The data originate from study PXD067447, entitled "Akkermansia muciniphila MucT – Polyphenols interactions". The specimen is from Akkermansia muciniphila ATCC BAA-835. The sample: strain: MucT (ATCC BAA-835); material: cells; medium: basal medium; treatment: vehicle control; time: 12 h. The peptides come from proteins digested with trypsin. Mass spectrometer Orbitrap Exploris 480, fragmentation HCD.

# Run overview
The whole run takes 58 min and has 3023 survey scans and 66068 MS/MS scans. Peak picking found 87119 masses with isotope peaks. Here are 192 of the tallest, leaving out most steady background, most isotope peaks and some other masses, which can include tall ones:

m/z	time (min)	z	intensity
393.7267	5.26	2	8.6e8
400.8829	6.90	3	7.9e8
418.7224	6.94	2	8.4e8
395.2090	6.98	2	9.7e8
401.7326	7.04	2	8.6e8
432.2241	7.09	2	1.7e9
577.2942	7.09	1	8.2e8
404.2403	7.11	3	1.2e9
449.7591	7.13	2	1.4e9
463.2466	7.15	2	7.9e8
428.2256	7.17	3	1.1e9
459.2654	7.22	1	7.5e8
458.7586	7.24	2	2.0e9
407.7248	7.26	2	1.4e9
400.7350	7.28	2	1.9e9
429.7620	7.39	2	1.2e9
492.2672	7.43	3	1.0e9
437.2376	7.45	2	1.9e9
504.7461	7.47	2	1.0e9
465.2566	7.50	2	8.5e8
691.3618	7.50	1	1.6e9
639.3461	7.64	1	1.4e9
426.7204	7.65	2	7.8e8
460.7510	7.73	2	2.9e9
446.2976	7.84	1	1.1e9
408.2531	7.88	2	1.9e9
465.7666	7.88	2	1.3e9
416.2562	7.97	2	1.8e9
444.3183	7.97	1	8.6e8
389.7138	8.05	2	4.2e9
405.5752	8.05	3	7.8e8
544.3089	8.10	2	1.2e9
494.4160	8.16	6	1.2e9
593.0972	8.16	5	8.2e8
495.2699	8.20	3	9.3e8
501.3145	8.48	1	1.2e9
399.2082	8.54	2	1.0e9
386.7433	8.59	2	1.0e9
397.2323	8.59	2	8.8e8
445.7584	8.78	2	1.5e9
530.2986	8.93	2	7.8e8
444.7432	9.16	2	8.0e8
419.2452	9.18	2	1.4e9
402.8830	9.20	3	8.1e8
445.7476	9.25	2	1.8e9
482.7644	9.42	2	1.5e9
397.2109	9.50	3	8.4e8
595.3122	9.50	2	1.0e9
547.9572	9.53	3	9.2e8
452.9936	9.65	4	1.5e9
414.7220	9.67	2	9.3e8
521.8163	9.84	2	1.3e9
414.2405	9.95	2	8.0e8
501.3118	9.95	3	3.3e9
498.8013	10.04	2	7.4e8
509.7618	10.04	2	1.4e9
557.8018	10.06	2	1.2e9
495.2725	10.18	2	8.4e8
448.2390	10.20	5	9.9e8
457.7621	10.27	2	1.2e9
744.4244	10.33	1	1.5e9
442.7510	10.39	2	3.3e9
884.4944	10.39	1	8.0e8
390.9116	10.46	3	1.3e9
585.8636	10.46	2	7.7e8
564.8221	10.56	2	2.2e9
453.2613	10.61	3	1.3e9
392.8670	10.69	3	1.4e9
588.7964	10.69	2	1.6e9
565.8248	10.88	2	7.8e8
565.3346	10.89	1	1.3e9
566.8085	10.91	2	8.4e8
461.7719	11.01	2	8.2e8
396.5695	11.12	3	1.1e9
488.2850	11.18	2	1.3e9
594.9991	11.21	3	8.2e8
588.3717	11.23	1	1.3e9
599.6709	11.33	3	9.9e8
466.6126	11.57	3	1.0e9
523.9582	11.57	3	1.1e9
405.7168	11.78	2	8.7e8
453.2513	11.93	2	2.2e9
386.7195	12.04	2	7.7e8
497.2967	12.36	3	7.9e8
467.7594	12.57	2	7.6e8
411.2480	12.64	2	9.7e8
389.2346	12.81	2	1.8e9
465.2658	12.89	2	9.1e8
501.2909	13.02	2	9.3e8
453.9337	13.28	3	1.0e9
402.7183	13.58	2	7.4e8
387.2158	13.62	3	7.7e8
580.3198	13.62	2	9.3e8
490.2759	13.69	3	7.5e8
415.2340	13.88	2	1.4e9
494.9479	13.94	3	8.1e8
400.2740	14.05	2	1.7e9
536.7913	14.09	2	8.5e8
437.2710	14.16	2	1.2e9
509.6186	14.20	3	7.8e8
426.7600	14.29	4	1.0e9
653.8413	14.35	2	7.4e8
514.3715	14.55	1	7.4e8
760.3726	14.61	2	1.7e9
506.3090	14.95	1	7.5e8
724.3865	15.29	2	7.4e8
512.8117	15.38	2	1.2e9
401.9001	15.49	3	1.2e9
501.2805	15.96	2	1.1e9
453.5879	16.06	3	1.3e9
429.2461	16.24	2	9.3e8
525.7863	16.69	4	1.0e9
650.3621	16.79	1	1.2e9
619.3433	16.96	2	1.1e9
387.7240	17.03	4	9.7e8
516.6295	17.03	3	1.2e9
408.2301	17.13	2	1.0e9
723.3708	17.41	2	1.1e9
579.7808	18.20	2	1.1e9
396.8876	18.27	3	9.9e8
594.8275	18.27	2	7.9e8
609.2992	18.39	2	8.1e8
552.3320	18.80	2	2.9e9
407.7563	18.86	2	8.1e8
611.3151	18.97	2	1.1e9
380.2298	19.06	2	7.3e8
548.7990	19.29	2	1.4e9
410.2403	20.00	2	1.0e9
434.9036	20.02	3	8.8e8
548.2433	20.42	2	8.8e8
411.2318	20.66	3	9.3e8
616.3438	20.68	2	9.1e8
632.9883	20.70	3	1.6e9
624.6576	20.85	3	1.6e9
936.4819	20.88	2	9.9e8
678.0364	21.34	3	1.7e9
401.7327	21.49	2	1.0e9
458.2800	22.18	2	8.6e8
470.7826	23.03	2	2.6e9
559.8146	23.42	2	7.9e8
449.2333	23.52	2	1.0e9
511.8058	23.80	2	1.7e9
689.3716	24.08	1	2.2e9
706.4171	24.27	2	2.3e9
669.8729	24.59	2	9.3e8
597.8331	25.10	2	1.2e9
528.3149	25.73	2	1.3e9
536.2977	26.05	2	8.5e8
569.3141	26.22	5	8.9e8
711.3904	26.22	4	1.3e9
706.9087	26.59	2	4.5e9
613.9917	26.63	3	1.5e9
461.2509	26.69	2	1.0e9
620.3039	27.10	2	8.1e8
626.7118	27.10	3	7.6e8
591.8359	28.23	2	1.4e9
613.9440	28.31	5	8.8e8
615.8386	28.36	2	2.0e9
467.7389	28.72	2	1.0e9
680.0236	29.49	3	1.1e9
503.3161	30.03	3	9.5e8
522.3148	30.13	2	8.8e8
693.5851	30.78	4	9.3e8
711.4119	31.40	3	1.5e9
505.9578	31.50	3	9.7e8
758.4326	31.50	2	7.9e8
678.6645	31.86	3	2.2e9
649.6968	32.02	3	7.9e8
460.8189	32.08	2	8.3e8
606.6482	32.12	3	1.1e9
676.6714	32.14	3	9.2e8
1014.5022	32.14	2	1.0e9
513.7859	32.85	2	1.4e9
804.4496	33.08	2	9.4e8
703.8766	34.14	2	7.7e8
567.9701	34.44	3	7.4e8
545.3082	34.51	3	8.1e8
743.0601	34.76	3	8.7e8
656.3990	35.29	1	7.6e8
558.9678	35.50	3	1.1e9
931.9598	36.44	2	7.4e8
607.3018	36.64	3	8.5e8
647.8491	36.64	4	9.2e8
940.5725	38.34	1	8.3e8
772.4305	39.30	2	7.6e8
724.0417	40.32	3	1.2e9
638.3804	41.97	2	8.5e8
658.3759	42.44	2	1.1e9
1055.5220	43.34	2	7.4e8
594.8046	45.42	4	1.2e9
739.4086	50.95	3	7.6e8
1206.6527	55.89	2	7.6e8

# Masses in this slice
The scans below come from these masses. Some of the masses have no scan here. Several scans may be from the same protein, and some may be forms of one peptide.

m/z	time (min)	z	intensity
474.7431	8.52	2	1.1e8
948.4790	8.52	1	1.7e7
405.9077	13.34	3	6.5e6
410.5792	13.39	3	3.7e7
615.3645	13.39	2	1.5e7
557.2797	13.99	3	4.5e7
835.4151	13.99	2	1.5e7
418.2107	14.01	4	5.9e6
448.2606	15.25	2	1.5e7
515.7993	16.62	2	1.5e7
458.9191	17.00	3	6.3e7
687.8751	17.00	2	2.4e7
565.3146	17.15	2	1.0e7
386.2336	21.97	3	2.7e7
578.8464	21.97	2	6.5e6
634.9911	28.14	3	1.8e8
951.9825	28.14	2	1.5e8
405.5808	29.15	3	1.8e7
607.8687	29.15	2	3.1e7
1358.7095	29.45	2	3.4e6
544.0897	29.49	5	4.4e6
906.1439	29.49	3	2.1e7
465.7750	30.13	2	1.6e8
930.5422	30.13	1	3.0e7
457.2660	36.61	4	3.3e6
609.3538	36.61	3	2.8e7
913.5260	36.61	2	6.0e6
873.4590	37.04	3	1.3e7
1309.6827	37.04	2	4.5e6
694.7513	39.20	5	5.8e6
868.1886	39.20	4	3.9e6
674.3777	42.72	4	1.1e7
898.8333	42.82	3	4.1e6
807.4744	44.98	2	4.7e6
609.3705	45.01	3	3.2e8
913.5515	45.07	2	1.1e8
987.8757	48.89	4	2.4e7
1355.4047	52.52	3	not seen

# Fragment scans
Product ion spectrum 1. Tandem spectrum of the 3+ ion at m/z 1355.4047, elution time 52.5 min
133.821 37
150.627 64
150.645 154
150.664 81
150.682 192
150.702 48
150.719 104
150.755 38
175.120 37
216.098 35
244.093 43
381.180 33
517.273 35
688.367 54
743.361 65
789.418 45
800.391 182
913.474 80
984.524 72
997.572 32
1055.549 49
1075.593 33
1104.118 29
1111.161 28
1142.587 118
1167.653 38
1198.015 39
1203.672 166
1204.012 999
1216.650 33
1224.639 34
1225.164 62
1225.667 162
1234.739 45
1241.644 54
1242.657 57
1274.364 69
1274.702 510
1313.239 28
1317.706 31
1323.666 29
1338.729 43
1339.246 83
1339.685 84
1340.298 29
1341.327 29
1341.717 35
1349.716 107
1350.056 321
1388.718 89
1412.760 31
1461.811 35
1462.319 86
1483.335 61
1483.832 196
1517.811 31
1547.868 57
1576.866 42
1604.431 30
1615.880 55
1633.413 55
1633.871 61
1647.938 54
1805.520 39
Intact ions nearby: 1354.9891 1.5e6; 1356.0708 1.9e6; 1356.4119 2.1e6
Best candidate: NEPDPAFSLKPVAARLSELLGKDVKFVSAAIGPEAEAAR
How sure: high
Fragment annotation: {"y(1)": 175.120, "y(5)": 517.273, "y(7)": 743.361, "y(8)": 800.391, "y(9)": 913.474, "y(10)": 984.524, "y(11)": 1055.549, "y(12)": 1142.587, "y(13)": 1241.644, "y(14)": 1388.718, "y(16)": 1615.880, "y(29)^2+": 1483.335, "y(37)^3+": 1274.364, "b(2)": 244.093, "b(22)^2+": 1167.653, "b(23)^2+": 1225.164, "b(24)^2+": 1274.702, "b(25)^2+": 1338.729, "b(27)^2+": 1461.811, "y(13)-17": 1224.639, "b(23)-17^2+": 1216.650, "a(2)": 216.098, "precursor-17^3+": 1349.716, "int(PDPA)": 381.180, "b(23)^2+ iso1": 1225.667, "y(13) iso1": 1242.657, "precursor-17^3+ iso1": 1350.056, "b(27)^2+ iso1": 1462.319, "y(29)^2+ iso1": 1483.832}

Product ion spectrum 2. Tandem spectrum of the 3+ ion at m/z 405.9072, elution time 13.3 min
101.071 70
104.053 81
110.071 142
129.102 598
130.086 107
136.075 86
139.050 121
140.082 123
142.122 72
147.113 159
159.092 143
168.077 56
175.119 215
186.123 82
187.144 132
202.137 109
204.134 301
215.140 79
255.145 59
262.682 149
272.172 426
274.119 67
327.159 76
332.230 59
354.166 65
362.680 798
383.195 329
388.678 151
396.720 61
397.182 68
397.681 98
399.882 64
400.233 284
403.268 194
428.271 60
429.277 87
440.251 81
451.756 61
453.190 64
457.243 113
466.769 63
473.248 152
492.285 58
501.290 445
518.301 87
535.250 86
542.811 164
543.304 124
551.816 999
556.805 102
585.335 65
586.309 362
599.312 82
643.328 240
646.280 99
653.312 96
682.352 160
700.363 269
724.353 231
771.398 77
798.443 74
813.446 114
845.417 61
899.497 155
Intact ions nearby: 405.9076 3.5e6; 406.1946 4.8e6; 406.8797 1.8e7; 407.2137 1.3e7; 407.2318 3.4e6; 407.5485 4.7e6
Best candidate: LTVRDLDAKGK
How sure: very high
Fragment annotation: {"y(1)": 147.113, "y(2)": 204.134, "y(3)": 332.230, "y(4)": 403.268, "y(4)^2+": 202.137, "y(8)^2+": 451.756, "y(9)^2+": 501.290, "y(10)^2+": 551.816, "b(2)": 215.140, "b(5)": 585.335, "b(7)": 813.446, "y(1)-18": 129.102, "y(1)-17": 130.086, "y(2)-18": 186.123, "y(9)-18^2+": 492.285, "y(10)-18^2+": 542.811, "y(10)-17^2+": 543.304, "a(2)": 187.144, "precursor-17^3+": 400.233}

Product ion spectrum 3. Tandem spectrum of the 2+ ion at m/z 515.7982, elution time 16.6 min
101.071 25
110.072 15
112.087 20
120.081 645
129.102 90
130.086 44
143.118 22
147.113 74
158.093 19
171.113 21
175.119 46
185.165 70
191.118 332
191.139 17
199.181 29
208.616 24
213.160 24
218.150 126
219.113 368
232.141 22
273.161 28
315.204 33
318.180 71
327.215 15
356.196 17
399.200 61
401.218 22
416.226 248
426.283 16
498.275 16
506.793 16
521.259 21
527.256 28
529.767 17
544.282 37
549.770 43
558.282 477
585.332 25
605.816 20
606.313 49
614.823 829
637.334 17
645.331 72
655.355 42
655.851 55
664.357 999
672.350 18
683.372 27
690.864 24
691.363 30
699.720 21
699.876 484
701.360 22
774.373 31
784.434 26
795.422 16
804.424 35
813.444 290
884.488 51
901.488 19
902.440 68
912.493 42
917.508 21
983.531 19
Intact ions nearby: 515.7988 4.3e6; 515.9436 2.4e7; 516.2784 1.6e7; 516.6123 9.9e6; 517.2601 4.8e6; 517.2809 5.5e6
Against scan 2, this peptide measures about 185.12 Da lighter. The peaks in common include that scan's b(5), b(7) and y(1). Moved by the same mass: that scan's y(4) to 218.150 (y(2) here).
Best candidate: LTVRDLDAK
How sure: high
Fragment annotation: {"y(1)": 147.113, "y(2)": 218.150, "y(8)": 917.508, "b(5)": 585.332, "b(7)": 813.444, "b(8)": 884.488, "y(1)-18": 129.102, "y(1)-17": 130.086, "b(7)-18": 795.422, "precursor-18^2+": 506.793, "imm. R-17": 112.087}
Probable second peptide in the scan: FAVIGRQETQPSGR/3 at m/z 515.94, with y(1) 175.119, b(2) 219.113, y(2) 232.141, b(3) 318.180, y(4) 416.226, y(5) 544.282, y(6) 645.331, y(7) 774.373, b(8) 901.488

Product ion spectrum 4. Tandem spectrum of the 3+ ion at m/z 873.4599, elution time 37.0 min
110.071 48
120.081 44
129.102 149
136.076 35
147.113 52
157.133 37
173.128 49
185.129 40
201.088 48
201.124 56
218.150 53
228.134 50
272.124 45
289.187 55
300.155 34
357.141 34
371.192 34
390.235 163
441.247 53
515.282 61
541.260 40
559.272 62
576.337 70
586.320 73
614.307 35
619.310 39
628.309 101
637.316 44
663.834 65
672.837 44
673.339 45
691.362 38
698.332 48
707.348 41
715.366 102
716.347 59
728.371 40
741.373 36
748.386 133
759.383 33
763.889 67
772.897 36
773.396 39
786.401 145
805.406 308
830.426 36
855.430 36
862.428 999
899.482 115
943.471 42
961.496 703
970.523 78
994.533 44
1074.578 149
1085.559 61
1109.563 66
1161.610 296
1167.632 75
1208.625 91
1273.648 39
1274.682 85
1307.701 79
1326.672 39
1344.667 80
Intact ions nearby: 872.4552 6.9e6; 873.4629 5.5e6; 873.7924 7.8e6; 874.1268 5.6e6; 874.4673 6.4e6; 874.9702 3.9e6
Best candidate: GTKEVAEALADSTAISIVGGGDSVTAAK
How sure: very high
Fragment annotation: {"y(1)": 147.113, "y(2)": 218.150, "y(3)": 289.187, "y(4)": 390.235, "y(6)": 576.337, "y(7)": 691.362, "y(8)": 748.386, "y(9)": 805.406, "y(10)": 862.428, "y(11)": 961.496, "y(12)": 1074.578, "y(13)": 1161.610, "b(5)": 515.282, "b(6)": 586.320, "b(7)": 715.366, "b(8)": 786.401, "b(9)": 899.482, "b(10)": 970.523, "b(11)": 1085.559, "b(13)^2+": 637.316, "b(14)": 1344.667, "b(14)^2+": 672.837, "b(16)^2+": 772.897, "y(1)-18": 129.102, "y(2)-17": 201.124, "b(7)-17": 698.332, "b(9)-18^2+": 441.247, "b(13)-18^2+": 628.309, "b(14)-18^2+": 663.834, "b(16)-18^2+": 763.889, "int(AL-28)": 157.133, "int(AL)": 185.129, "int(AE)": 201.088, "int(AEA)": 272.124, "int(EVA)": 300.155, "int(VAEA)": 371.192, "b(14)^2+ iso1": 673.339, "b(16)^2+ iso1": 773.396}

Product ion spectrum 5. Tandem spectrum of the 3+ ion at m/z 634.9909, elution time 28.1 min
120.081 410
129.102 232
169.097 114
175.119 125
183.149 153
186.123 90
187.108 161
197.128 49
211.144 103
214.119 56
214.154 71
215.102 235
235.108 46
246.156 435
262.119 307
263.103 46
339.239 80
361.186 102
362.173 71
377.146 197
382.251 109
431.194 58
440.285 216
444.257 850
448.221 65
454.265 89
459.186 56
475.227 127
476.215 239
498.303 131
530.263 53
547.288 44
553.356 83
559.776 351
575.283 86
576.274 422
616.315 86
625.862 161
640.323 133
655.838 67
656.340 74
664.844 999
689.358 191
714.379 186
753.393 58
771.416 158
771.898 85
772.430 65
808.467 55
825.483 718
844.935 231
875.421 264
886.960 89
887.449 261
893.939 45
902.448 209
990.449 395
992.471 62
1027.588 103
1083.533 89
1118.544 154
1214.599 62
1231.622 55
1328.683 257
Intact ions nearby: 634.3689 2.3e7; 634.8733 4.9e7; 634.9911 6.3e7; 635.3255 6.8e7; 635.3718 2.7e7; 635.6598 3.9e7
Best candidate: VDFNVPLKDGEITNDAR
How sure: very high
Fragment annotation: {"y(1)": 175.119, "y(2)": 246.156, "y(3)": 361.186, "y(4)": 475.227, "y(5)": 576.274, "y(6)": 689.358, "y(8)": 875.421, "y(9)": 990.449, "y(10)": 1118.544, "y(10)^2+": 559.776, "y(11)": 1231.622, "y(11)^2+": 616.315, "y(12)": 1328.683, "y(12)^2+": 664.844, "y(13)^2+": 714.379, "y(15)^2+": 844.935, "y(16)^2+": 902.448, "b(2)": 215.102, "b(3)": 362.173, "b(4)": 476.215, "b(5)": 575.283, "b(11)": 1214.599, "b(14)^2+": 771.898, "y(16)-17^2+": 893.939, "b(4)-17": 459.186, "b(12)-17^2+": 655.838, "a(2)": 187.108, "a(4)": 448.221, "a(5)": 547.288, "int(PL-28)": 183.149, "int(NV-28)": 186.123, "int(VP)": 197.128, "int(PL)": 211.144, "int(NV)": 214.119, "int(DF-28)": 235.108, "int(FN)": 262.119, "int(DF)": 263.103, "int(PLK)": 339.239, "int(DFN)": 377.146, "int(PLKD)": 454.265, "imm. F": 120.081, "b(12)-17^2+ iso1": 656.340}

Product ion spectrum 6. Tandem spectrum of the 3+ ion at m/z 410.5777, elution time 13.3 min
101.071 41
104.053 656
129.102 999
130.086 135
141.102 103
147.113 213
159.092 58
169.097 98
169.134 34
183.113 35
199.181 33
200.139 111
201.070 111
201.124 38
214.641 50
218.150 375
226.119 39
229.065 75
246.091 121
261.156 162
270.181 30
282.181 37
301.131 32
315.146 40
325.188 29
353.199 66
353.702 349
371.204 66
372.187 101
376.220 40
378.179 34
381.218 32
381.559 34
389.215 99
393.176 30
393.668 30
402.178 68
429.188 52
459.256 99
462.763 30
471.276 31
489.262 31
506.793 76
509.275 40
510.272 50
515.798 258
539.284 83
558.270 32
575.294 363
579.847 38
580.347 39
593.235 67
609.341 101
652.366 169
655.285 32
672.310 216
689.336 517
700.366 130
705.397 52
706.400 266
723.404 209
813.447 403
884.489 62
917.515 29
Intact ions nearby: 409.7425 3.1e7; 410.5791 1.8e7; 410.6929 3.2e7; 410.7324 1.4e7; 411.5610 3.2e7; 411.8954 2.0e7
Best candidate: AKLTVRDLDAK
How sure: very high
Fragment annotation: {"y(1)": 147.113, "y(2)": 218.150, "y(8)^2+": 459.256, "y(9)^2+": 515.798, "y(10)^2+": 579.847, "b(2)": 200.139, "b(9)^2+": 506.793, "y(1)-18": 129.102, "y(1)-17": 130.086, "y(2)-17": 201.124, "y(6)-17": 700.366, "b(2)-17": 183.113, "y(10)^2+ iso1": 580.347}

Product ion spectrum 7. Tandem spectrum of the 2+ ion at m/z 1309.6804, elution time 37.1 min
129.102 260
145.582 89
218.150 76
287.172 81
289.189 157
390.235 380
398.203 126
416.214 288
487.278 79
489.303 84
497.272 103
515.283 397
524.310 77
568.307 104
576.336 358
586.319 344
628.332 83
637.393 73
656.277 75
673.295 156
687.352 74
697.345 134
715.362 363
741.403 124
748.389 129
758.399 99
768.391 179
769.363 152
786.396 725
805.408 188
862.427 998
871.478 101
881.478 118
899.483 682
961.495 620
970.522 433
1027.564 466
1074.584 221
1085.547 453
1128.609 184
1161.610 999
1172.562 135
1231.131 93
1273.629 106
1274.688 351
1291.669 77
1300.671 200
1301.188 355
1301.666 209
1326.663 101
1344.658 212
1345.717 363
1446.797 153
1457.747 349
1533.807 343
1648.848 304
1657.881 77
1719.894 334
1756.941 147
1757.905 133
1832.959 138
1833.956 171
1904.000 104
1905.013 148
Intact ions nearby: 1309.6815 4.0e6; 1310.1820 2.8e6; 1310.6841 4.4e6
Same neutral mass as scan 4, at another charge and at about the same time. The peaks in common include that scan's y(4), y(6), y(8), y(9), y(10), y(11), y(12) and y(13).
Best candidate: GTKEVAEALADSTAISIVGGGDSVTAAK
How sure: very high
Fragment annotation: {"y(2)": 218.150, "y(3)": 289.189, "y(4)": 390.235, "y(5)": 489.303, "y(6)": 576.336, "y(8)": 748.389, "y(9)": 805.408, "y(10)": 862.427, "y(11)": 961.495, "y(12)": 1074.584, "y(13)": 1161.610, "y(14)": 1274.688, "y(17)": 1533.807, "y(18)": 1648.848, "y(19)": 1719.894, "y(20)": 1832.959, "y(21)": 1904.000, "b(3)": 287.172, "b(4)": 416.214, "b(5)": 515.283, "b(6)": 586.319, "b(7)": 715.362, "b(8)": 786.396, "b(9)": 899.483, "b(10)": 970.522, "b(11)": 1085.547, "b(13)": 1273.629, "b(14)": 1344.658, "b(15)": 1457.747, "b(17)": 1657.881, "b(18)": 1756.941, "y(1)-18": 129.102, "y(17)-18^2+": 758.399, "b(4)-18": 398.203, "b(5)-18": 497.272, "b(6)-18": 568.307, "b(7)-18": 697.345, "b(8)-18": 768.391, "b(9)-18": 881.478, "b(14)-18": 1326.663, "precursor-18^2+": 1300.671, "y(20) iso1": 1833.956, "y(21) iso1": 1905.013}

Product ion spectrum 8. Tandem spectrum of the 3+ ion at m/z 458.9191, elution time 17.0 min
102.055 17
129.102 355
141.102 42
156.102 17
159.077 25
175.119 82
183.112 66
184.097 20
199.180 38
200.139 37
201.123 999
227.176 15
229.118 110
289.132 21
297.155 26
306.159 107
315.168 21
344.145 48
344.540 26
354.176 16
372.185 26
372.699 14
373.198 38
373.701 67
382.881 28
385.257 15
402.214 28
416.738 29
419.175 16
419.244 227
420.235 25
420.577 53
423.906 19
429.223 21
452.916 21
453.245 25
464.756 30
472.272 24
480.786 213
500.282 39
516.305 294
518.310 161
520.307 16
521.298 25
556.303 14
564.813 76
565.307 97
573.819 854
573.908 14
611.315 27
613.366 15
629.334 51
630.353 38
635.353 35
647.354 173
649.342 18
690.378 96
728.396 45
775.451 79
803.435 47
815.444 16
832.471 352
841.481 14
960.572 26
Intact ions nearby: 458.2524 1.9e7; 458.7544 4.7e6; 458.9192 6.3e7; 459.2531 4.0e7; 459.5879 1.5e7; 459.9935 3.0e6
Best candidate: DLDAKGKEVLMR
How sure: very high
Fragment annotation: {"y(1)": 175.119, "y(2)": 306.159, "y(3)": 419.244, "y(4)": 518.310, "y(5)": 647.354, "y(6)": 775.451, "y(7)": 832.471, "y(7)^2+": 416.738, "y(8)": 960.572, "y(8)^2+": 480.786, "y(9)^2+": 516.305, "y(9)^3+": 344.540, "y(10)^2+": 573.819, "y(10)^3+": 382.881, "y(11)^3+": 420.577, "b(2)": 229.118, "b(3)": 344.145, "b(7)": 728.396, "b(8)^2+": 429.223, "y(2)-17": 289.132, "y(3)-17": 402.214, "y(7)-17": 815.444, "y(8)-17^2+": 472.272, "y(10)-18^2+": 564.813, "y(10)-17^2+": 565.307, "a(2)": 201.123, "precursor-18^3+": 452.916, "precursor-17^3+": 453.245, "int(AK)": 200.139, "int(DAK)": 315.168, "int(DAKG)": 372.185, "int(AKGK)": 385.257, "imm. E": 102.055}

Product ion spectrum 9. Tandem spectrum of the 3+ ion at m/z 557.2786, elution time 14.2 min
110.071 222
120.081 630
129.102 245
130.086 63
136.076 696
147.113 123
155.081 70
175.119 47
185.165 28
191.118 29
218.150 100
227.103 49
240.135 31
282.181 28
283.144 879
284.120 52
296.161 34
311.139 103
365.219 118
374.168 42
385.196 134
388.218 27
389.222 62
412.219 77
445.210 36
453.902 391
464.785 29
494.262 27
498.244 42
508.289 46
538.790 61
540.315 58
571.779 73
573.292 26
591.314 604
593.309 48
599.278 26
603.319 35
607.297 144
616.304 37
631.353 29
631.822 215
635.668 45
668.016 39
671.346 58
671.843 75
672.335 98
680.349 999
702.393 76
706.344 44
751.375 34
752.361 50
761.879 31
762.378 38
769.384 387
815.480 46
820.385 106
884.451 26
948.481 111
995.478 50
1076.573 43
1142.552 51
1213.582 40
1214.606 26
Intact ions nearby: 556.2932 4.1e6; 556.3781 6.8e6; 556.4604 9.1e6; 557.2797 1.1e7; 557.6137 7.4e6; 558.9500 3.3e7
Best candidate: FYPGEKKNDPEFAK
How sure: very high
Fragment annotation: {"y(1)": 147.113, "y(2)": 218.150, "y(3)": 365.219, "y(4)": 494.262, "y(5)": 591.314, "y(5)^2+": 296.161, "y(6)": 706.344, "y(7)": 820.385, "y(8)": 948.481, "y(9)": 1076.573, "y(9)^2+": 538.790, "y(11)^2+": 631.822, "y(12)^2+": 680.349, "y(12)^3+": 453.902, "y(13)^2+": 761.879, "b(2)": 311.139, "y(1)-18": 129.102, "y(1)-17": 130.086, "y(12)-18^2+": 671.346, "a(2)": 283.144, "int(PG)": 155.081, "int(PE)": 227.103, "int(PEF)": 374.168, "int(PGEK)": 412.219, "int(PEFA)": 445.210, "int(PGEKK)": 540.315, "imm. F": 120.081, "imm. Y": 136.076, "y(12)-18^2+ iso1": 671.843, "y(13)^2+ iso1": 762.378}

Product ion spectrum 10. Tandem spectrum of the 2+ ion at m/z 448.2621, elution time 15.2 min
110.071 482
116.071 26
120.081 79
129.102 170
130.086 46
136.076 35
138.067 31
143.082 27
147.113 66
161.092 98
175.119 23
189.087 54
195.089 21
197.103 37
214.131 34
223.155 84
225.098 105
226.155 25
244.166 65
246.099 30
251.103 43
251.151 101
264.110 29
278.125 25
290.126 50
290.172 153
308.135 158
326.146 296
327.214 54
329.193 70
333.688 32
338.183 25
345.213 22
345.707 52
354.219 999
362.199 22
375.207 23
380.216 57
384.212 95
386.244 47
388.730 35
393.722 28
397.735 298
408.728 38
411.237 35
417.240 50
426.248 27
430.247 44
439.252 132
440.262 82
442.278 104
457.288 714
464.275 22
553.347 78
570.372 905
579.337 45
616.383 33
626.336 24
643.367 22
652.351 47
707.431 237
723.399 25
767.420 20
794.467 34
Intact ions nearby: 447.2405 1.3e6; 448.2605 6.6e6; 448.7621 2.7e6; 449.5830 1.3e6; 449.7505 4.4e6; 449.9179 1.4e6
Best candidate: TSHLGRPK
How sure: very high
Fragment annotation: {"y(1)": 147.113, "y(2)": 244.166, "y(4)": 457.288, "y(5)": 570.372, "y(6)": 707.431, "y(6)^2+": 354.219, "y(7)": 794.467, "y(7)^2+": 397.735, "b(2)": 189.087, "b(3)": 326.146, "b(6)": 652.351, "b(7)^2+": 375.207, "y(1)-18": 129.102, "y(1)-17": 130.086, "y(2)-18": 226.155, "y(4)-17": 440.262, "y(5)-17": 553.347, "y(6)-17^2+": 345.707, "y(7)-18^2+": 388.730, "b(3)-18": 308.135, "a(2)": 161.092, "precursor-18^2+": 439.252, "int(SH-28)": 197.103, "int(GR)": 214.131, "int(HL-28)": 223.155, "int(SH)": 225.098, "int(HL)": 251.151, "int(LGR)": 327.214, "int(SHL)": 338.183, "int(HLGR)": 464.275, "imm. H": 110.071}

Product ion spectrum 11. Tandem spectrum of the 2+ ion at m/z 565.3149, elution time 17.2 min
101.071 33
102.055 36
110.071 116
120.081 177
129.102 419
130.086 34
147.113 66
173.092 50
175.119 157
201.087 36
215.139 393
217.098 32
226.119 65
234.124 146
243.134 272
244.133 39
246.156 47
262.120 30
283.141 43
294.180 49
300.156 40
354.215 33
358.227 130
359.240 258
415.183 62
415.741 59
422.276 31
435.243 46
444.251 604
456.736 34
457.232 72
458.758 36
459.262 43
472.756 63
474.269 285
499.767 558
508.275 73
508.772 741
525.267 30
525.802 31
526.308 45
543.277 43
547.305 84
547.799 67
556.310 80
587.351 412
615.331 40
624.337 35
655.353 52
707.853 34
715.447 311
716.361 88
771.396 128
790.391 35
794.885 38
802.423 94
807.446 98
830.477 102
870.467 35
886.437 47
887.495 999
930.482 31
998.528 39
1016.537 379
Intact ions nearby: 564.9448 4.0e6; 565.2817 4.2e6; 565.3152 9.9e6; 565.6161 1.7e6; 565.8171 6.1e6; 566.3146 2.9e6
Best candidate: IEGDKLDLAR
How sure: very high
Fragment annotation: {"y(1)": 175.119, "y(2)": 246.156, "y(3)": 359.240, "y(4)": 474.269, "y(5)": 587.351, "y(5)^2+": 294.180, "y(6)": 715.447, "y(6)^2+": 358.227, "y(7)": 830.477, "y(7)^2+": 415.741, "y(8)": 887.495, "y(8)^2+": 444.251, "y(9)": 1016.537, "y(9)^2+": 508.772, "b(2)": 243.134, "b(3)": 300.156, "b(4)": 415.183, "b(5)": 543.277, "b(7)": 771.396, "y(8)-17": 870.467, "y(8)-18^2+": 435.243, "y(9)-18": 998.528, "y(9)-18^2+": 499.767, "b(5)-18": 525.267, "a(2)": 215.139, "precursor-18^2+": 556.310, "imm. E": 102.055}

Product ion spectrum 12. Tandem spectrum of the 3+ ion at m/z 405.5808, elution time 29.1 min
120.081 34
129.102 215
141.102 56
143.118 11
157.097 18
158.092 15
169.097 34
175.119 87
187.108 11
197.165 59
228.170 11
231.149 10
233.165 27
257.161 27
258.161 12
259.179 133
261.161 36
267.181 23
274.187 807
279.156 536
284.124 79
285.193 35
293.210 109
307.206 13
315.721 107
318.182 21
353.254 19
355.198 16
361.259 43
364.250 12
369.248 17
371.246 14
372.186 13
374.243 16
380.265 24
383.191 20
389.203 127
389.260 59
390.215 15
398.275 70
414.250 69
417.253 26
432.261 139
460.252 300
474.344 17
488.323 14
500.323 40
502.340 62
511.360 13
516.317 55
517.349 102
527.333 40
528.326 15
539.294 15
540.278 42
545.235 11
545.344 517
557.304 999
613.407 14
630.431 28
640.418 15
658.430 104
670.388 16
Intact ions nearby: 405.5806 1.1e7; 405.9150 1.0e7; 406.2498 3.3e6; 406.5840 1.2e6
Best candidate: GVKFLLPADVR
How sure: very high
Fragment annotation: {"y(1)": 175.119, "y(2)": 274.187, "y(4)": 460.252, "y(5)": 557.304, "y(5)^2+": 279.156, "y(6)": 670.388, "b(2)": 157.097, "b(3)": 285.193, "b(4)": 432.261, "b(5)": 545.344, "b(6)": 658.430, "y(1)-17": 158.092, "y(2)-17": 257.161, "y(3)-17": 372.186, "y(5)-18": 539.294, "y(5)-17": 540.278, "b(3)-18": 267.181, "b(4)-18": 414.250, "b(5)-18": 527.333, "b(6)-18": 640.418, "a(2)": 129.102, "a(5)": 517.349, "a(6)": 630.431, "int(PA-28)": 141.102, "int(PA)": 169.097, "int(VK)": 228.170, "int(FL-28)": 233.165, "int(FL)": 261.161, "int(PAD)": 284.124, "int(FLL)": 374.243, "int(PADV)": 383.191, "int(VKFL)": 488.323, "int(KFLL)": 502.340, "imm. F": 120.081}

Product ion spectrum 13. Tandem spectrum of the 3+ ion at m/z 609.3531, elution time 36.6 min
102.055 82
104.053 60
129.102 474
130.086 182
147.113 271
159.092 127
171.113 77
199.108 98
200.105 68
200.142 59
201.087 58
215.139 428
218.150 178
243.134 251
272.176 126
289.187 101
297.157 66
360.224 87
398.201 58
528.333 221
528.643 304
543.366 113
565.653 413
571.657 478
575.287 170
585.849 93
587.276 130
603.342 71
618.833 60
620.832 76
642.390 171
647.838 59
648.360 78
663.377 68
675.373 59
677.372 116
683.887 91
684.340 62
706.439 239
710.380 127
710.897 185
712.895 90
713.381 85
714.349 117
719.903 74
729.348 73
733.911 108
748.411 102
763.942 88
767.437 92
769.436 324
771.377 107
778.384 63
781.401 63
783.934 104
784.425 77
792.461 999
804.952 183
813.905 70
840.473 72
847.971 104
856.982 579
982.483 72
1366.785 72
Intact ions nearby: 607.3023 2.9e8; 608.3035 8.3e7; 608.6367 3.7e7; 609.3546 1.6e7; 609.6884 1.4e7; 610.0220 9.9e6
Against scan 11, this peptide measures about 696.42 Da heavier. Shared peaks include that scan's b(2). Moved by the same mass, divided by the ion's charge: scan 11's y(5)^2+ to 642.390 (y(12)^2+ here), y(6)^2+ to 706.439 (y(13)^2+ here), y(7)^2+ to 763.942 (y(14)^2+ here), y(8)^2+ to 792.461 (y(15)^2+ here), y(9)^2+ to 856.982 (y(16)^2+ here).
Best candidate: IEGDKLDLAREILAAAK
How sure: very high
Fragment annotation: {"y(1)": 147.113, "y(2)": 218.150, "y(3)": 289.187, "y(4)": 360.224, "y(10)^2+": 528.333, "y(11)^2+": 585.849, "y(12)^2+": 642.390, "y(13)^2+": 706.439, "y(14)^2+": 763.942, "y(15)^2+": 792.461, "y(15)^3+": 528.643, "y(16)^2+": 856.982, "y(16)^3+": 571.657, "b(2)": 243.134, "b(11)^2+": 620.832, "b(12)^2+": 677.372, "b(13)^2+": 733.911, "b(14)^2+": 769.436, "b(15)^2+": 804.952, "b(16)^2+": 840.473, "y(1)-18": 129.102, "y(1)-17": 130.086, "y(16)-18^2+": 847.971, "a(2)": 215.139, "precursor-18^3+": 603.342, "imm. E": 102.055}

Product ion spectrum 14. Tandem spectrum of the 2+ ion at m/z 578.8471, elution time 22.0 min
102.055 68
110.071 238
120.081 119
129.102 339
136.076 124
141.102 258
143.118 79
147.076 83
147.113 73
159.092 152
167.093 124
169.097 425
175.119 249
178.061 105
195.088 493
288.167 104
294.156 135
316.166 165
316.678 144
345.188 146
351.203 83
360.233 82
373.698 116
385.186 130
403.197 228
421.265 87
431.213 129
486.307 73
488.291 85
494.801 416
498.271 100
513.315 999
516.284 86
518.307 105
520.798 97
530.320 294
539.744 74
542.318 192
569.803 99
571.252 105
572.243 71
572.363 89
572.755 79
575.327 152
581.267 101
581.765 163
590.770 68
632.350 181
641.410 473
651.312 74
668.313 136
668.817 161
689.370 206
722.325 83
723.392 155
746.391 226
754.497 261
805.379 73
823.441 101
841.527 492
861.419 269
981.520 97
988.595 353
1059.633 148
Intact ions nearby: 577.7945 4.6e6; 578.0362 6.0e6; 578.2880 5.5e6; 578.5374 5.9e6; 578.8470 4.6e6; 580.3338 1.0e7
Best candidate: PAFSLKPVAAR
How sure: very high
Fragment annotation: {"y(1)": 175.119, "y(5)": 513.315, "y(6)": 641.410, "y(7)": 754.497, "y(8)": 841.527, "y(8)^2+": 421.265, "y(9)": 988.595, "y(9)^2+": 494.801, "y(10)": 1059.633, "y(10)^2+": 530.320, "b(2)": 169.097, "b(3)": 316.166, "b(4)": 403.197, "b(5)": 516.284, "b(4)-18": 385.186, "b(5)-18": 498.271, "a(2)": 141.102, "a(3)": 288.167, "a(5)": 488.291, "imm. F": 120.081}

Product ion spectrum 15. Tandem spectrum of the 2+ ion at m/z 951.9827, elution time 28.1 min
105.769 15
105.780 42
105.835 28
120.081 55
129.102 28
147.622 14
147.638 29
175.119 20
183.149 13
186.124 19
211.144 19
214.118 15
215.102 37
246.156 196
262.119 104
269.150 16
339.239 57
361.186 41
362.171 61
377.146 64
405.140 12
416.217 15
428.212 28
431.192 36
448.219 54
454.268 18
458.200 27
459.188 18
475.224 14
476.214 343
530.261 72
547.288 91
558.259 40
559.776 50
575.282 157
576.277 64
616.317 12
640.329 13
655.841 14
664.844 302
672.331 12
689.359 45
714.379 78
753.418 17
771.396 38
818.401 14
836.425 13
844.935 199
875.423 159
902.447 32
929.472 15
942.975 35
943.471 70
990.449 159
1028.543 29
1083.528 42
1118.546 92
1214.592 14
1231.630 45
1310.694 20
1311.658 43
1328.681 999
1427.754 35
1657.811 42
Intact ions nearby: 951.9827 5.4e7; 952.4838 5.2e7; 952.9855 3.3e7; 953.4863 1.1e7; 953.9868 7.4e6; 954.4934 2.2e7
The same neutral mass as scan 5, at another charge and at about the same time. Shared peaks include scan 5's y(10)^2+, y(11), y(11)^2+, y(12), y(12)^2+, y(13)^2+, y(15)^2+ and y(16)^2+.
Best candidate: VDFNVPLKDGEITNDAR
How sure: very high
Fragment annotation: {"y(1)": 175.119, "y(2)": 246.156, "y(3)": 361.186, "y(4)": 475.224, "y(5)": 576.277, "y(6)": 689.359, "y(7)": 818.401, "y(8)": 875.423, "y(9)": 990.449, "y(10)": 1118.546, "y(10)^2+": 559.776, "y(11)": 1231.630, "y(11)^2+": 616.317, "y(12)": 1328.681, "y(12)^2+": 664.844, "y(13)": 1427.754, "y(13)^2+": 714.379, "y(14)^2+": 771.396, "y(15)^2+": 844.935, "y(16)^2+": 902.447, "b(2)": 215.102, "b(3)": 362.171, "b(4)": 476.214, "b(5)": 575.282, "b(6)": 672.331, "b(9)": 1028.543, "b(15)": 1657.811, "y(12)-17": 1311.658, "y(15)-17^2+": 836.425, "b(4)-18": 458.200, "b(4)-17": 459.188, "b(5)-17": 558.259, "b(12)-17^2+": 655.841, "a(4)": 448.219, "a(5)": 547.288, "precursor-18^2+": 942.975, "precursor-17^2+": 943.471, "int(PL-28)": 183.149, "int(NV-28)": 186.124, "int(PL)": 211.144, "int(NV)": 214.118, "int(FN)": 262.119, "int(PLK)": 339.239, "int(DFN)": 377.146, "int(PLKD)": 454.268, "int(PLKDGE)": 640.329, "imm. F": 120.081}

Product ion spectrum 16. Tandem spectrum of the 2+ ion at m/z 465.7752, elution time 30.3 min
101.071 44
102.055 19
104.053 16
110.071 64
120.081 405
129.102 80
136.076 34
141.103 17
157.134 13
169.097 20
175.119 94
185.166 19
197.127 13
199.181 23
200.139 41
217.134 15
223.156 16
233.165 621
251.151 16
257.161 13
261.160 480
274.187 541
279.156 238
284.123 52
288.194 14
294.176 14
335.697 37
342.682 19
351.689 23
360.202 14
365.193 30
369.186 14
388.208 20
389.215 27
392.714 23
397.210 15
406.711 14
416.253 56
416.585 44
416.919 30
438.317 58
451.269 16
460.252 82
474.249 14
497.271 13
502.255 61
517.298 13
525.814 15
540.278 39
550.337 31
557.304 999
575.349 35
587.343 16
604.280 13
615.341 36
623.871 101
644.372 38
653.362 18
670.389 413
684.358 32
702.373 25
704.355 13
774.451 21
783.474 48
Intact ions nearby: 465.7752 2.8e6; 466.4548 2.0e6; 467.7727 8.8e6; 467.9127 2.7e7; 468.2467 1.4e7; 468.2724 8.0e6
Compared with scan 12, the neutral mass is about 284.18 Da lighter. The peaks in common include that scan's y(1), y(2), y(4), y(5), y(5)^2+ and y(6). Shifted by that mass: scan 12's b(5) to 261.160 (b(2) here).
Best candidate: FLLPADVR
How sure: very high
Fragment annotation: {"y(1)": 175.119, "y(2)": 274.187, "y(3)": 389.215, "y(4)": 460.252, "y(5)": 557.304, "y(5)^2+": 279.156, "y(6)": 670.389, "y(6)^2+": 335.697, "y(7)": 783.474, "b(2)": 261.160, "y(2)-17": 257.161, "y(5)-17": 540.278, "y(6)-17": 653.362, "a(2)": 233.165, "int(PA-28)": 141.103, "int(PA)": 169.097, "int(PAD)": 284.123, "int(LPAD)": 397.210, "imm. F": 120.081}

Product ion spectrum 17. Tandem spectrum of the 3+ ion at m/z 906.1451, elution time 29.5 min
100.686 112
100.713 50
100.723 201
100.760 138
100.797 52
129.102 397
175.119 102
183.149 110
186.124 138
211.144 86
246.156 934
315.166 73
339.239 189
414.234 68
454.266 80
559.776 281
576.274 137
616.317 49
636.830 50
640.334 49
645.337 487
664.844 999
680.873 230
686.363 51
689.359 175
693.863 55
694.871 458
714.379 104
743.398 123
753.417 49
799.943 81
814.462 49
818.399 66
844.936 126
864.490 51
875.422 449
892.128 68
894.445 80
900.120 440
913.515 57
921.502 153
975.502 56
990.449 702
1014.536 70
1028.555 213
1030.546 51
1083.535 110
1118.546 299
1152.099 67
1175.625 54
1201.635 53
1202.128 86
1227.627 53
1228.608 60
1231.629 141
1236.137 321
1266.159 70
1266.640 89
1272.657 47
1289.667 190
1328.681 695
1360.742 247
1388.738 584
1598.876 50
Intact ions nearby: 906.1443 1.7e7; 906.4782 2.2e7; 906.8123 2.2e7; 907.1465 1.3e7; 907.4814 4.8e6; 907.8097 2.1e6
Relative to scan 5, the neutral mass is about 813.46 Da heavier. Recurring here: scan 5's y(10), y(10)^2+, y(11), y(11)^2+, y(12), y(12)^2+, y(13)^2+ and y(15)^2+. Shifted by that mass: scan 5's b(2) to 1028.555 (b(9) here), b(3) to 1175.625 (b(10) here), b(4) to 1289.667 (b(11) here), b(5) to 1388.738 (b(12) here).
Best candidate: GKEVLMRVDFNVPLKDGEITNDAR
How sure: very high
Fragment annotation: {"y(1)": 175.119, "y(2)": 246.156, "y(5)": 576.274, "y(6)": 689.359, "y(7)": 818.399, "y(8)": 875.422, "y(9)": 990.449, "y(10)": 1118.546, "y(10)^2+": 559.776, "y(11)": 1231.629, "y(11)^2+": 616.317, "y(12)": 1328.681, "y(12)^2+": 664.844, "y(13)^2+": 714.379, "y(15)^2+": 844.936, "y(20)^2+": 1152.099, "y(21)^2+": 1201.635, "y(22)^2+": 1266.159, "b(2)": 186.124, "b(3)": 315.166, "b(4)": 414.234, "b(7)": 814.462, "b(9)": 1028.555, "b(10)": 1175.625, "b(11)": 1289.667, "b(11)^2+": 645.337, "b(12)": 1388.738, "b(12)^2+": 694.871, "b(13)^2+": 743.398, "b(14)": 1598.876, "b(14)^2+": 799.943, "b(16)^2+": 921.502, "b(18)^2+": 1014.536, "b(22)^2+": 1236.137, "b(11)-17^2+": 636.830, "b(12)-17^2+": 686.363, "b(22)-17^2+": 1227.627, "a(12)": 1360.742, "int(PL-28)": 183.149, "int(PL)": 211.144, "int(PLK)": 339.239, "int(PLKD)": 454.266, "int(PLKDGE)": 640.334, "y(21)^2+ iso1": 1202.128}

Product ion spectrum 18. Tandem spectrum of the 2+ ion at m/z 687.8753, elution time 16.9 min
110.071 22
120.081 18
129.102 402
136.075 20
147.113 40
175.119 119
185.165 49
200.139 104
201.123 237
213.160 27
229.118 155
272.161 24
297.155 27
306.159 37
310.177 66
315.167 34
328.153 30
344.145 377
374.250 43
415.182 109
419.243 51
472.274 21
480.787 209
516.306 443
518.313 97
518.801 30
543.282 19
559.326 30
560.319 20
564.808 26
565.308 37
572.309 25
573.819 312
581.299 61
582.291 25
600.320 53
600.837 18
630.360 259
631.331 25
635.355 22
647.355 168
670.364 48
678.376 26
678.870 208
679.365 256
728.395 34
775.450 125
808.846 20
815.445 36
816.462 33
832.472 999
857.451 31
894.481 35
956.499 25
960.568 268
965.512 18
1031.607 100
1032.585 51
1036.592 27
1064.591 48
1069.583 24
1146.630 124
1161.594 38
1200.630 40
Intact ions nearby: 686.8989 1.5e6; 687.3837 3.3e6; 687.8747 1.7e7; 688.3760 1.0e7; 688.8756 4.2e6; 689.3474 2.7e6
The same neutral mass as scan 8, at another charge and at about the same time. The peaks in common include that scan's y(4), y(5), y(6), y(7), y(8), y(8)^2+, y(9)^2+ and y(10)^2+.
Best candidate: DLDAKGKEVLMR
How sure: very high
Fragment annotation: {"y(1)": 175.119, "y(2)": 306.159, "y(3)": 419.243, "y(4)": 518.313, "y(5)": 647.355, "y(6)": 775.450, "y(7)": 832.472, "y(8)": 960.568, "y(8)^2+": 480.787, "y(9)": 1031.607, "y(9)^2+": 516.306, "y(10)": 1146.630, "y(10)^2+": 573.819, "y(11)^2+": 630.360, "b(2)": 229.118, "b(3)": 344.145, "b(4)": 415.182, "b(5)": 543.282, "b(7)": 728.395, "b(9)": 956.499, "b(10)": 1069.583, "b(11)": 1200.630, "y(7)-17": 815.445, "y(8)-17^2+": 472.274, "y(10)-18^2+": 564.808, "y(10)-17^2+": 565.308, "b(6)-18": 582.291, "a(2)": 201.123, "precursor-18^2+": 678.870, "precursor-17^2+": 679.365, "int(VL-28)": 185.165, "int(AK)": 200.139, "int(VL)": 213.160, "int(DAK)": 315.167}

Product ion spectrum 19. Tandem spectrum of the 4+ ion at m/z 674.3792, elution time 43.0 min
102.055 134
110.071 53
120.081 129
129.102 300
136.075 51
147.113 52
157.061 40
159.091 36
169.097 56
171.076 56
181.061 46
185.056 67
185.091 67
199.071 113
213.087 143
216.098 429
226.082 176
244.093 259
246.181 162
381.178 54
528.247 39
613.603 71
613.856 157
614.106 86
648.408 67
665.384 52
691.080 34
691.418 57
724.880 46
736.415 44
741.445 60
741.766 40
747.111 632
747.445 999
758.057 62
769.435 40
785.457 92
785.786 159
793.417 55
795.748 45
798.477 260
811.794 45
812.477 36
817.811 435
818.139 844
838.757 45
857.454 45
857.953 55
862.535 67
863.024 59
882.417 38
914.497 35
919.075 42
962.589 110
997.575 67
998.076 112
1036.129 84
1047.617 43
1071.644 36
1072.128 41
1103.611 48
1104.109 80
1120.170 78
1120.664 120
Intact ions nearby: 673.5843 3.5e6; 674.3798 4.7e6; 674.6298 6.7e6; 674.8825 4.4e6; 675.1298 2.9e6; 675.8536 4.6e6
Compared with scan 1, the neutral mass is about 1369.70 Da lighter. Recurring here: scan 1's b(2). Moved by the same mass, divided by the ion's charge: scan 1's y(16) to 246.181 (y(2) here), y(29)^2+ to 798.477 (y(15)^2+ here), y(37)^3+ to 817.811 (y(23)^3+ here).
Best candidate: NEPDPAFSLKPVAARLSELLGKDVK
How sure: very high
Fragment annotation: {"y(1)": 147.113, "y(2)": 246.181, "y(15)^2+": 798.477, "y(16)^2+": 862.535, "y(17)^2+": 919.075, "y(18)^2+": 962.589, "y(19)^2+": 1036.129, "y(19)^3+": 691.080, "y(20)^2+": 1071.644, "y(21)^2+": 1120.170, "y(21)^3+": 747.111, "y(22)^3+": 785.457, "y(23)^3+": 817.811, "b(2)": 244.093, "b(21)^2+": 1103.611, "y(1)-18": 129.102, "y(13)-18^2+": 691.418, "y(14)-17^2+": 741.445, "b(2)-18": 226.082, "a(2)": 216.098, "int(PA)": 169.097, "int(PD-28)": 185.091, "int(PD)": 213.087, "int(PDPA)": 381.178, "int(PDPAF)": 528.247, "imm. E": 102.055, "imm. F": 120.081, "y(21)^3+ iso1": 747.445, "y(22)^3+ iso1": 785.786, "y(23)^3+ iso1": 818.139, "b(21)^2+ iso1": 1104.109, "y(21)^2+ iso1": 1120.664}

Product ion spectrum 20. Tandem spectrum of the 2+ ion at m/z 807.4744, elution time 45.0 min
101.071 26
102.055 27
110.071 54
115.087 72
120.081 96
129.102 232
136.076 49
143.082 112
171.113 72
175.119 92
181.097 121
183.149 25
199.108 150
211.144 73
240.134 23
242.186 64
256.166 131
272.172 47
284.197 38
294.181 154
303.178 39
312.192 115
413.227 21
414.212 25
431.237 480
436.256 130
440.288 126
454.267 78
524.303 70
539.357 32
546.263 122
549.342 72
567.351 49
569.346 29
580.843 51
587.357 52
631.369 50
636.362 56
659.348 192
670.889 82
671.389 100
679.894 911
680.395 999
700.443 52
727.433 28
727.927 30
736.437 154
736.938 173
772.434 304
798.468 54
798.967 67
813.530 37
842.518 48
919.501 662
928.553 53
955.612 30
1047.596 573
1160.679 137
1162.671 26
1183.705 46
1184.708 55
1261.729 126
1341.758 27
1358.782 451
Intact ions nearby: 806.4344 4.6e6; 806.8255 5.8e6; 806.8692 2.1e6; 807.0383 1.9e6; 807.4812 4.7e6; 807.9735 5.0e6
Best candidate: AALPTIKFLLDQGAR
How sure: very high
Fragment annotation: {"y(1)": 175.119, "y(3)": 303.178, "y(4)": 431.237, "y(5)": 546.263, "y(6)": 659.348, "y(7)": 772.434, "y(8)": 919.501, "y(9)": 1047.596, "y(9)^2+": 524.303, "y(10)": 1160.679, "y(10)^2+": 580.843, "y(11)": 1261.729, "y(11)^2+": 631.369, "y(12)": 1358.782, "y(12)^2+": 679.894, "y(13)^2+": 736.437, "b(2)": 143.082, "b(3)": 256.166, "b(5)": 454.267, "b(6)": 567.351, "b(8)": 842.518, "b(11)": 1183.705, "y(4)-18": 413.227, "y(4)-17": 414.212, "y(12)-17": 1341.758, "y(12)-18^2+": 670.889, "y(13)-18^2+": 727.433, "y(13)-17^2+": 727.927, "b(5)-18": 436.256, "b(6)-18": 549.342, "a(2)": 115.087, "a(6)": 539.357, "precursor-18^2+": 798.468, "precursor-17^2+": 798.967, "int(PT-28)": 171.113, "int(PT-18)": 181.097, "int(LP-28)": 183.149, "int(PT)": 199.108, "int(LP)": 211.144, "int(IK)": 242.186, "int(LPT-18)": 294.181, "int(LPT)": 312.192, "int(PTIK)": 440.288, "int(PTIKF)": 587.357, "int(PTIKFL)": 700.443, "imm. Q": 101.071, "imm. F": 120.081, "y(12)-18^2+ iso1": 671.389, "y(12)^2+ iso1": 680.395, "y(13)^2+ iso1": 736.938, "b(11) iso1": 1184.708}

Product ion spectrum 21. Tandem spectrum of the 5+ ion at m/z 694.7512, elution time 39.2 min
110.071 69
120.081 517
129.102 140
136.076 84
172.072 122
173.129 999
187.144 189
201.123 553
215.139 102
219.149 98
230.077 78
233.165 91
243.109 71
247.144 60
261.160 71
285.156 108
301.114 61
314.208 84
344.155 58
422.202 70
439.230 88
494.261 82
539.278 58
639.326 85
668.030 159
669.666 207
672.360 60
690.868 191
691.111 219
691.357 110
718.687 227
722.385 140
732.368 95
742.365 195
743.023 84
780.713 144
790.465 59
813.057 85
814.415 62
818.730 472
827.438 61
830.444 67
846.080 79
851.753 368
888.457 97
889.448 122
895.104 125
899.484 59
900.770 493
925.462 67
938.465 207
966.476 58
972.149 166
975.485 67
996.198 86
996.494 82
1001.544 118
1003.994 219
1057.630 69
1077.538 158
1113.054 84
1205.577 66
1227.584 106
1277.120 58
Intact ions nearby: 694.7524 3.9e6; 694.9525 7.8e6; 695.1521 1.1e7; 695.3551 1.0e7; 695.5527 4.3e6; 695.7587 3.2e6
Best candidate: SLLGNATLFVNDAFGTAHRAHASTEGVTHFAEK
How sure: very high
Fragment annotation: {"y(4)": 494.261, "y(6)": 732.368, "y(8)": 888.457, "y(11)": 1205.577, "y(16)^2+": 889.448, "y(18)^2+": 975.485, "y(19)^2+": 1003.994, "y(19)^3+": 669.666, "y(20)^2+": 1077.538, "y(20)^3+": 718.687, "y(21)^2+": 1113.054, "y(21)^3+": 742.365, "y(22)^3+": 780.713, "y(23)^2+": 1227.584, "y(23)^3+": 818.730, "y(24)^2+": 1277.120, "y(24)^3+": 851.753, "y(25)^3+": 900.770, "y(26)^3+": 938.465, "y(27)^3+": 972.149, "b(2)": 201.123, "b(3)": 314.208, "y(1)-18": 129.102, "y(7)-17": 814.415, "y(18)-18^2+": 966.476, "b(6)-17": 539.278, "a(2)": 173.129, "precursor-17^5+": 691.357, "int(GN)": 172.072, "int(TL-28)": 187.144, "int(TL)": 215.139, "int(FV-28)": 219.149, "int(ND)": 230.077, "int(LF-28)": 233.165, "int(GNA)": 243.109, "int(FV)": 247.144, "int(LF)": 261.160, "int(LGN)": 285.156, "int(NDA)": 301.114, "int(GNAT)": 344.155, "imm. H": 110.071, "imm. F": 120.081}

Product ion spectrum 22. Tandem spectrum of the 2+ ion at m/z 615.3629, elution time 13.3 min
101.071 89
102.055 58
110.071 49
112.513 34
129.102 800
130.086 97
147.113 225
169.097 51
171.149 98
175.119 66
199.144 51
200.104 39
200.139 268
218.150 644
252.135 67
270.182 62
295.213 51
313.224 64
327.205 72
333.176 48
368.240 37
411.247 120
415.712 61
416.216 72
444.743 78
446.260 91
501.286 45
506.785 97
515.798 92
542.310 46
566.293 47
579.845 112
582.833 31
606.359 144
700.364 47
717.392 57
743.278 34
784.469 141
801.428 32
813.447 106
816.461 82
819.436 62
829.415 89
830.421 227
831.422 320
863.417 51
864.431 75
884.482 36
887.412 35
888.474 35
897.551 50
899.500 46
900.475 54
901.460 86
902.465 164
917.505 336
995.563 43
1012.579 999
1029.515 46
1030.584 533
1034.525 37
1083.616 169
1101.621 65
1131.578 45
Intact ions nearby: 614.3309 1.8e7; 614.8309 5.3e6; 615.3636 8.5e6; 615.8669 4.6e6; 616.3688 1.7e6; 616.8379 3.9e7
The same neutral mass as scan 6, at another charge and at about the same time. The peaks in common include that scan's b(2), y(1), y(2), y(9)^2+ and y(10)^2+.
Best candidate: AKLTVRDLDAK
How sure: very high
Fragment annotation: {"y(1)": 147.113, "y(2)": 218.150, "y(3)": 333.176, "y(4)": 446.260, "y(6)": 717.392, "y(7)": 816.461, "y(8)": 917.505, "y(9)": 1030.584, "y(9)^2+": 515.798, "y(10)^2+": 579.845, "b(2)": 200.139, "b(3)": 313.224, "b(7)": 784.469, "b(8)": 897.551, "b(9)": 1012.579, "b(10)": 1083.616, "b(10)^2+": 542.310, "y(1)-18": 129.102, "y(1)-17": 130.086, "y(6)-17": 700.364, "y(8)-18": 899.500, "y(8)-17": 900.475, "b(3)-18": 295.213, "precursor-18^2+": 606.359}

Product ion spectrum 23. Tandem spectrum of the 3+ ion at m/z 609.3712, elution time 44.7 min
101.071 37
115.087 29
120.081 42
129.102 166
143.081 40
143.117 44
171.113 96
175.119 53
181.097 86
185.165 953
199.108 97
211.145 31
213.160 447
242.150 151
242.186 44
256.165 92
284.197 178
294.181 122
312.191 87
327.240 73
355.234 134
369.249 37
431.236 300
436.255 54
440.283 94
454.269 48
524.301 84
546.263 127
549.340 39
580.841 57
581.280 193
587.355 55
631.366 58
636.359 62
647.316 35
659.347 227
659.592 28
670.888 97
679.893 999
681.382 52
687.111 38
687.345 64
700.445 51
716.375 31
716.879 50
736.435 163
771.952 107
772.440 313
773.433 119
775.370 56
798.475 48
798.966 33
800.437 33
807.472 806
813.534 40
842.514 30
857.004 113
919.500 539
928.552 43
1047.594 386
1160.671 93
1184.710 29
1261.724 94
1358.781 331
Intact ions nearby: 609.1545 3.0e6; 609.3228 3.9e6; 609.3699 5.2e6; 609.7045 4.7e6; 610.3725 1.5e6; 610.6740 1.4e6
Relative to scan 20, the neutral mass is about 212.16 Da heavier. Shared peaks include that scan's y(9)^2+, y(10), y(10)^2+, y(11), y(11)^2+, y(12), y(12)^2+ and y(13)^2+. Shifted by that mass: that scan's b(2) to 355.234 (b(4) here).
Best candidate: IVAALPTIKFLLDQGAR
How sure: very high
Fragment annotation: {"y(1)": 175.119, "y(4)": 431.236, "y(5)": 546.263, "y(6)": 659.347, "y(8)": 919.500, "y(9)": 1047.594, "y(9)^2+": 524.301, "y(10)": 1160.671, "y(10)^2+": 580.841, "y(11)": 1261.724, "y(11)^2+": 631.366, "y(12)": 1358.781, "y(12)^2+": 679.893, "y(13)^2+": 736.435, "y(14)^2+": 771.952, "y(15)^2+": 807.472, "y(16)^2+": 857.004, "b(2)": 213.160, "b(3)": 284.197, "b(4)": 355.234, "y(12)-18^2+": 670.888, "y(15)-17^2+": 798.966, "a(2)": 185.165, "a(4)": 327.240, "int(AA-28)": 115.087, "int(AA)": 143.081, "int(VA-28)": 143.117, "int(VA)": 171.113, "int(PT-18)": 181.097, "int(PT)": 199.108, "int(LP)": 211.145, "int(VAA)": 242.150, "int(IK)": 242.186, "int(AAL)": 256.165, "int(LPT-18)": 294.181, "int(LPT)": 312.191, "int(PTIK)": 440.283, "int(PTIKF)": 587.355, "imm. Q": 101.071, "imm. F": 120.081}

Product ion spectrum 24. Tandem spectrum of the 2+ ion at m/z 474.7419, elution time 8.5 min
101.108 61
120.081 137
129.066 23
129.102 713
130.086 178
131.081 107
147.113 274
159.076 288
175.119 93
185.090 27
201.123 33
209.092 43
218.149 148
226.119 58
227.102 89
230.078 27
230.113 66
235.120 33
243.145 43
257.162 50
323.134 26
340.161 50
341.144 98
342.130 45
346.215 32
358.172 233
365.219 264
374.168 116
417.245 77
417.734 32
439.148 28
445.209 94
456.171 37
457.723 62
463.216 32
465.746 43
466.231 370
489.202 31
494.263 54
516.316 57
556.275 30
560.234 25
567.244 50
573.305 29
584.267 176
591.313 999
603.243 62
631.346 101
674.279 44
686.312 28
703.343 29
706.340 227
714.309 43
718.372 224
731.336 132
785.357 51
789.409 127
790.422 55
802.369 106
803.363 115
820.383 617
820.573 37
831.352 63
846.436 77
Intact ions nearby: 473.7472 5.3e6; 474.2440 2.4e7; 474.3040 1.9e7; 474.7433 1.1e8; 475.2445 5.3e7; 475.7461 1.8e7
Compared with scan 9, the neutral mass is about 721.34 Da lighter. Recurring here: that scan's y(1), y(2), y(3), y(4), y(5), y(6) and y(7).
Best candidate: KNDPEFAK
How sure: very high
Fragment annotation: {"y(1)": 147.113, "y(2)": 218.149, "y(3)": 365.219, "y(4)": 494.263, "y(5)": 591.313, "y(6)": 706.340, "y(7)": 820.383, "b(2)": 243.145, "b(3)": 358.172, "b(5)": 584.267, "b(6)": 731.336, "b(7)": 802.369, "y(1)-18": 129.102, "y(1)-17": 130.086, "y(2)-17": 201.123, "y(5)-18": 573.305, "y(7)-17": 803.363, "b(2)-17": 226.119, "b(3)-18": 340.161, "b(3)-17": 341.144, "b(5)-17": 567.244, "b(6)-17": 714.309, "a(1)": 101.108, "a(5)": 556.275, "a(6)": 703.343, "precursor-17^2+": 466.231, "int(PE-18)": 209.092, "int(PE)": 227.102, "int(ND)": 230.078, "int(DPE)": 342.130, "int(PEF)": 374.168, "int(PEFA)": 445.209, "int(NDPE)": 456.171, "imm. F": 120.081}

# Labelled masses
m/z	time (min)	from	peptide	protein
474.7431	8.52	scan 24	KNDPEFAK	pgk
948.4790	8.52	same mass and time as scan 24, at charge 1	KNDPEFAK	pgk
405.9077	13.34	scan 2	LTVRDLDAKGK	pgk
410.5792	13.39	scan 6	AKLTVRDLDAK	pgk
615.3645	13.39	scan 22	AKLTVRDLDAK	pgk
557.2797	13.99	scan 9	FYPGEKKNDPEFAK	pgk
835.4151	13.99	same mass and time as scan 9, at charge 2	FYPGEKKNDPEFAK	pgk
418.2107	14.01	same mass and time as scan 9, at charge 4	FYPGEKKNDPEFAK	pgk
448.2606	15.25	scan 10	TSHLGRPK	pgk
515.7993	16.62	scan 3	LTVRDLDAK	pgk
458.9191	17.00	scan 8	DLDAKGKEVLMR	pgk
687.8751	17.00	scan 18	DLDAKGKEVLMR	pgk
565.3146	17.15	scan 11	IEGDKLDLAR	pgk
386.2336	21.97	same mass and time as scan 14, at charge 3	PAFSLKPVAAR	pgk
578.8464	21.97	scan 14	PAFSLKPVAAR	pgk
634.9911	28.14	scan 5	VDFNVPLKDGEITNDAR	pgk
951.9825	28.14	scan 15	VDFNVPLKDGEITNDAR	pgk
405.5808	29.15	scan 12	GVKFLLPADVR	pgk
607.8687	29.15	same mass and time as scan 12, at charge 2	GVKFLLPADVR	pgk
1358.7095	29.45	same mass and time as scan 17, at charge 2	GKEVLMRVDFNVPLKDGEITNDAR	pgk
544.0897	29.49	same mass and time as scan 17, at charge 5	GKEVLMRVDFNVPLKDGEITNDAR	pgk
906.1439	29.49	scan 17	GKEVLMRVDFNVPLKDGEITNDAR	pgk
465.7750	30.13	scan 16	FLLPADVR	pgk
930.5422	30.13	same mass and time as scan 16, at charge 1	FLLPADVR	pgk
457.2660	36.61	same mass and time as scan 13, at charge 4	IEGDKLDLAREILAAAK	pgk
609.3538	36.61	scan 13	IEGDKLDLAREILAAAK	pgk
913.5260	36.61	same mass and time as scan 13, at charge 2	IEGDKLDLAREILAAAK	pgk
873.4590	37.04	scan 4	GTKEVAEALADSTAISIVGGGDSVTAAK	pgk
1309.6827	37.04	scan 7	GTKEVAEALADSTAISIVGGGDSVTAAK	pgk
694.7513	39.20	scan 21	SLLGNATLFVNDAFGTAHRAHASTEGVTHFAEK	pgk
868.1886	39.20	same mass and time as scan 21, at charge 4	SLLGNATLFVNDAFGTAHRAHASTEGVTHFAEK	pgk
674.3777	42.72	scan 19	NEPDPAFSLKPVAARLSELLGKDVK	pgk
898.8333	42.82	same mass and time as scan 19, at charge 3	NEPDPAFSLKPVAARLSELLGKDVK	pgk
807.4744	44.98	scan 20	AALPTIKFLLDQGAR	pgk
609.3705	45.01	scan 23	IVAALPTIKFLLDQGAR	pgk
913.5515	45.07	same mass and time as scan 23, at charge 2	IVAALPTIKFLLDQGAR	pgk
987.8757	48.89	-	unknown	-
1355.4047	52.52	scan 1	NEPDPAFSLKPVAARLSELLGKDVKFVSAAIGPEAEAAR	pgk

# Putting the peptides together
- Scans 1, 2, 3, 4, 5, 6, 7, 8, 9, 10, 11, 12, 13, 14, 15, 16, 17, 18, 19, 20, 21, 22, 23 and 24: 20 peptides of Phosphoglycerate kinase (pgk, B2UKW8). These scans cover residues 2-53, 57-103, 119-165, 239-255, 258-268 and 335-362 of its 403 residues.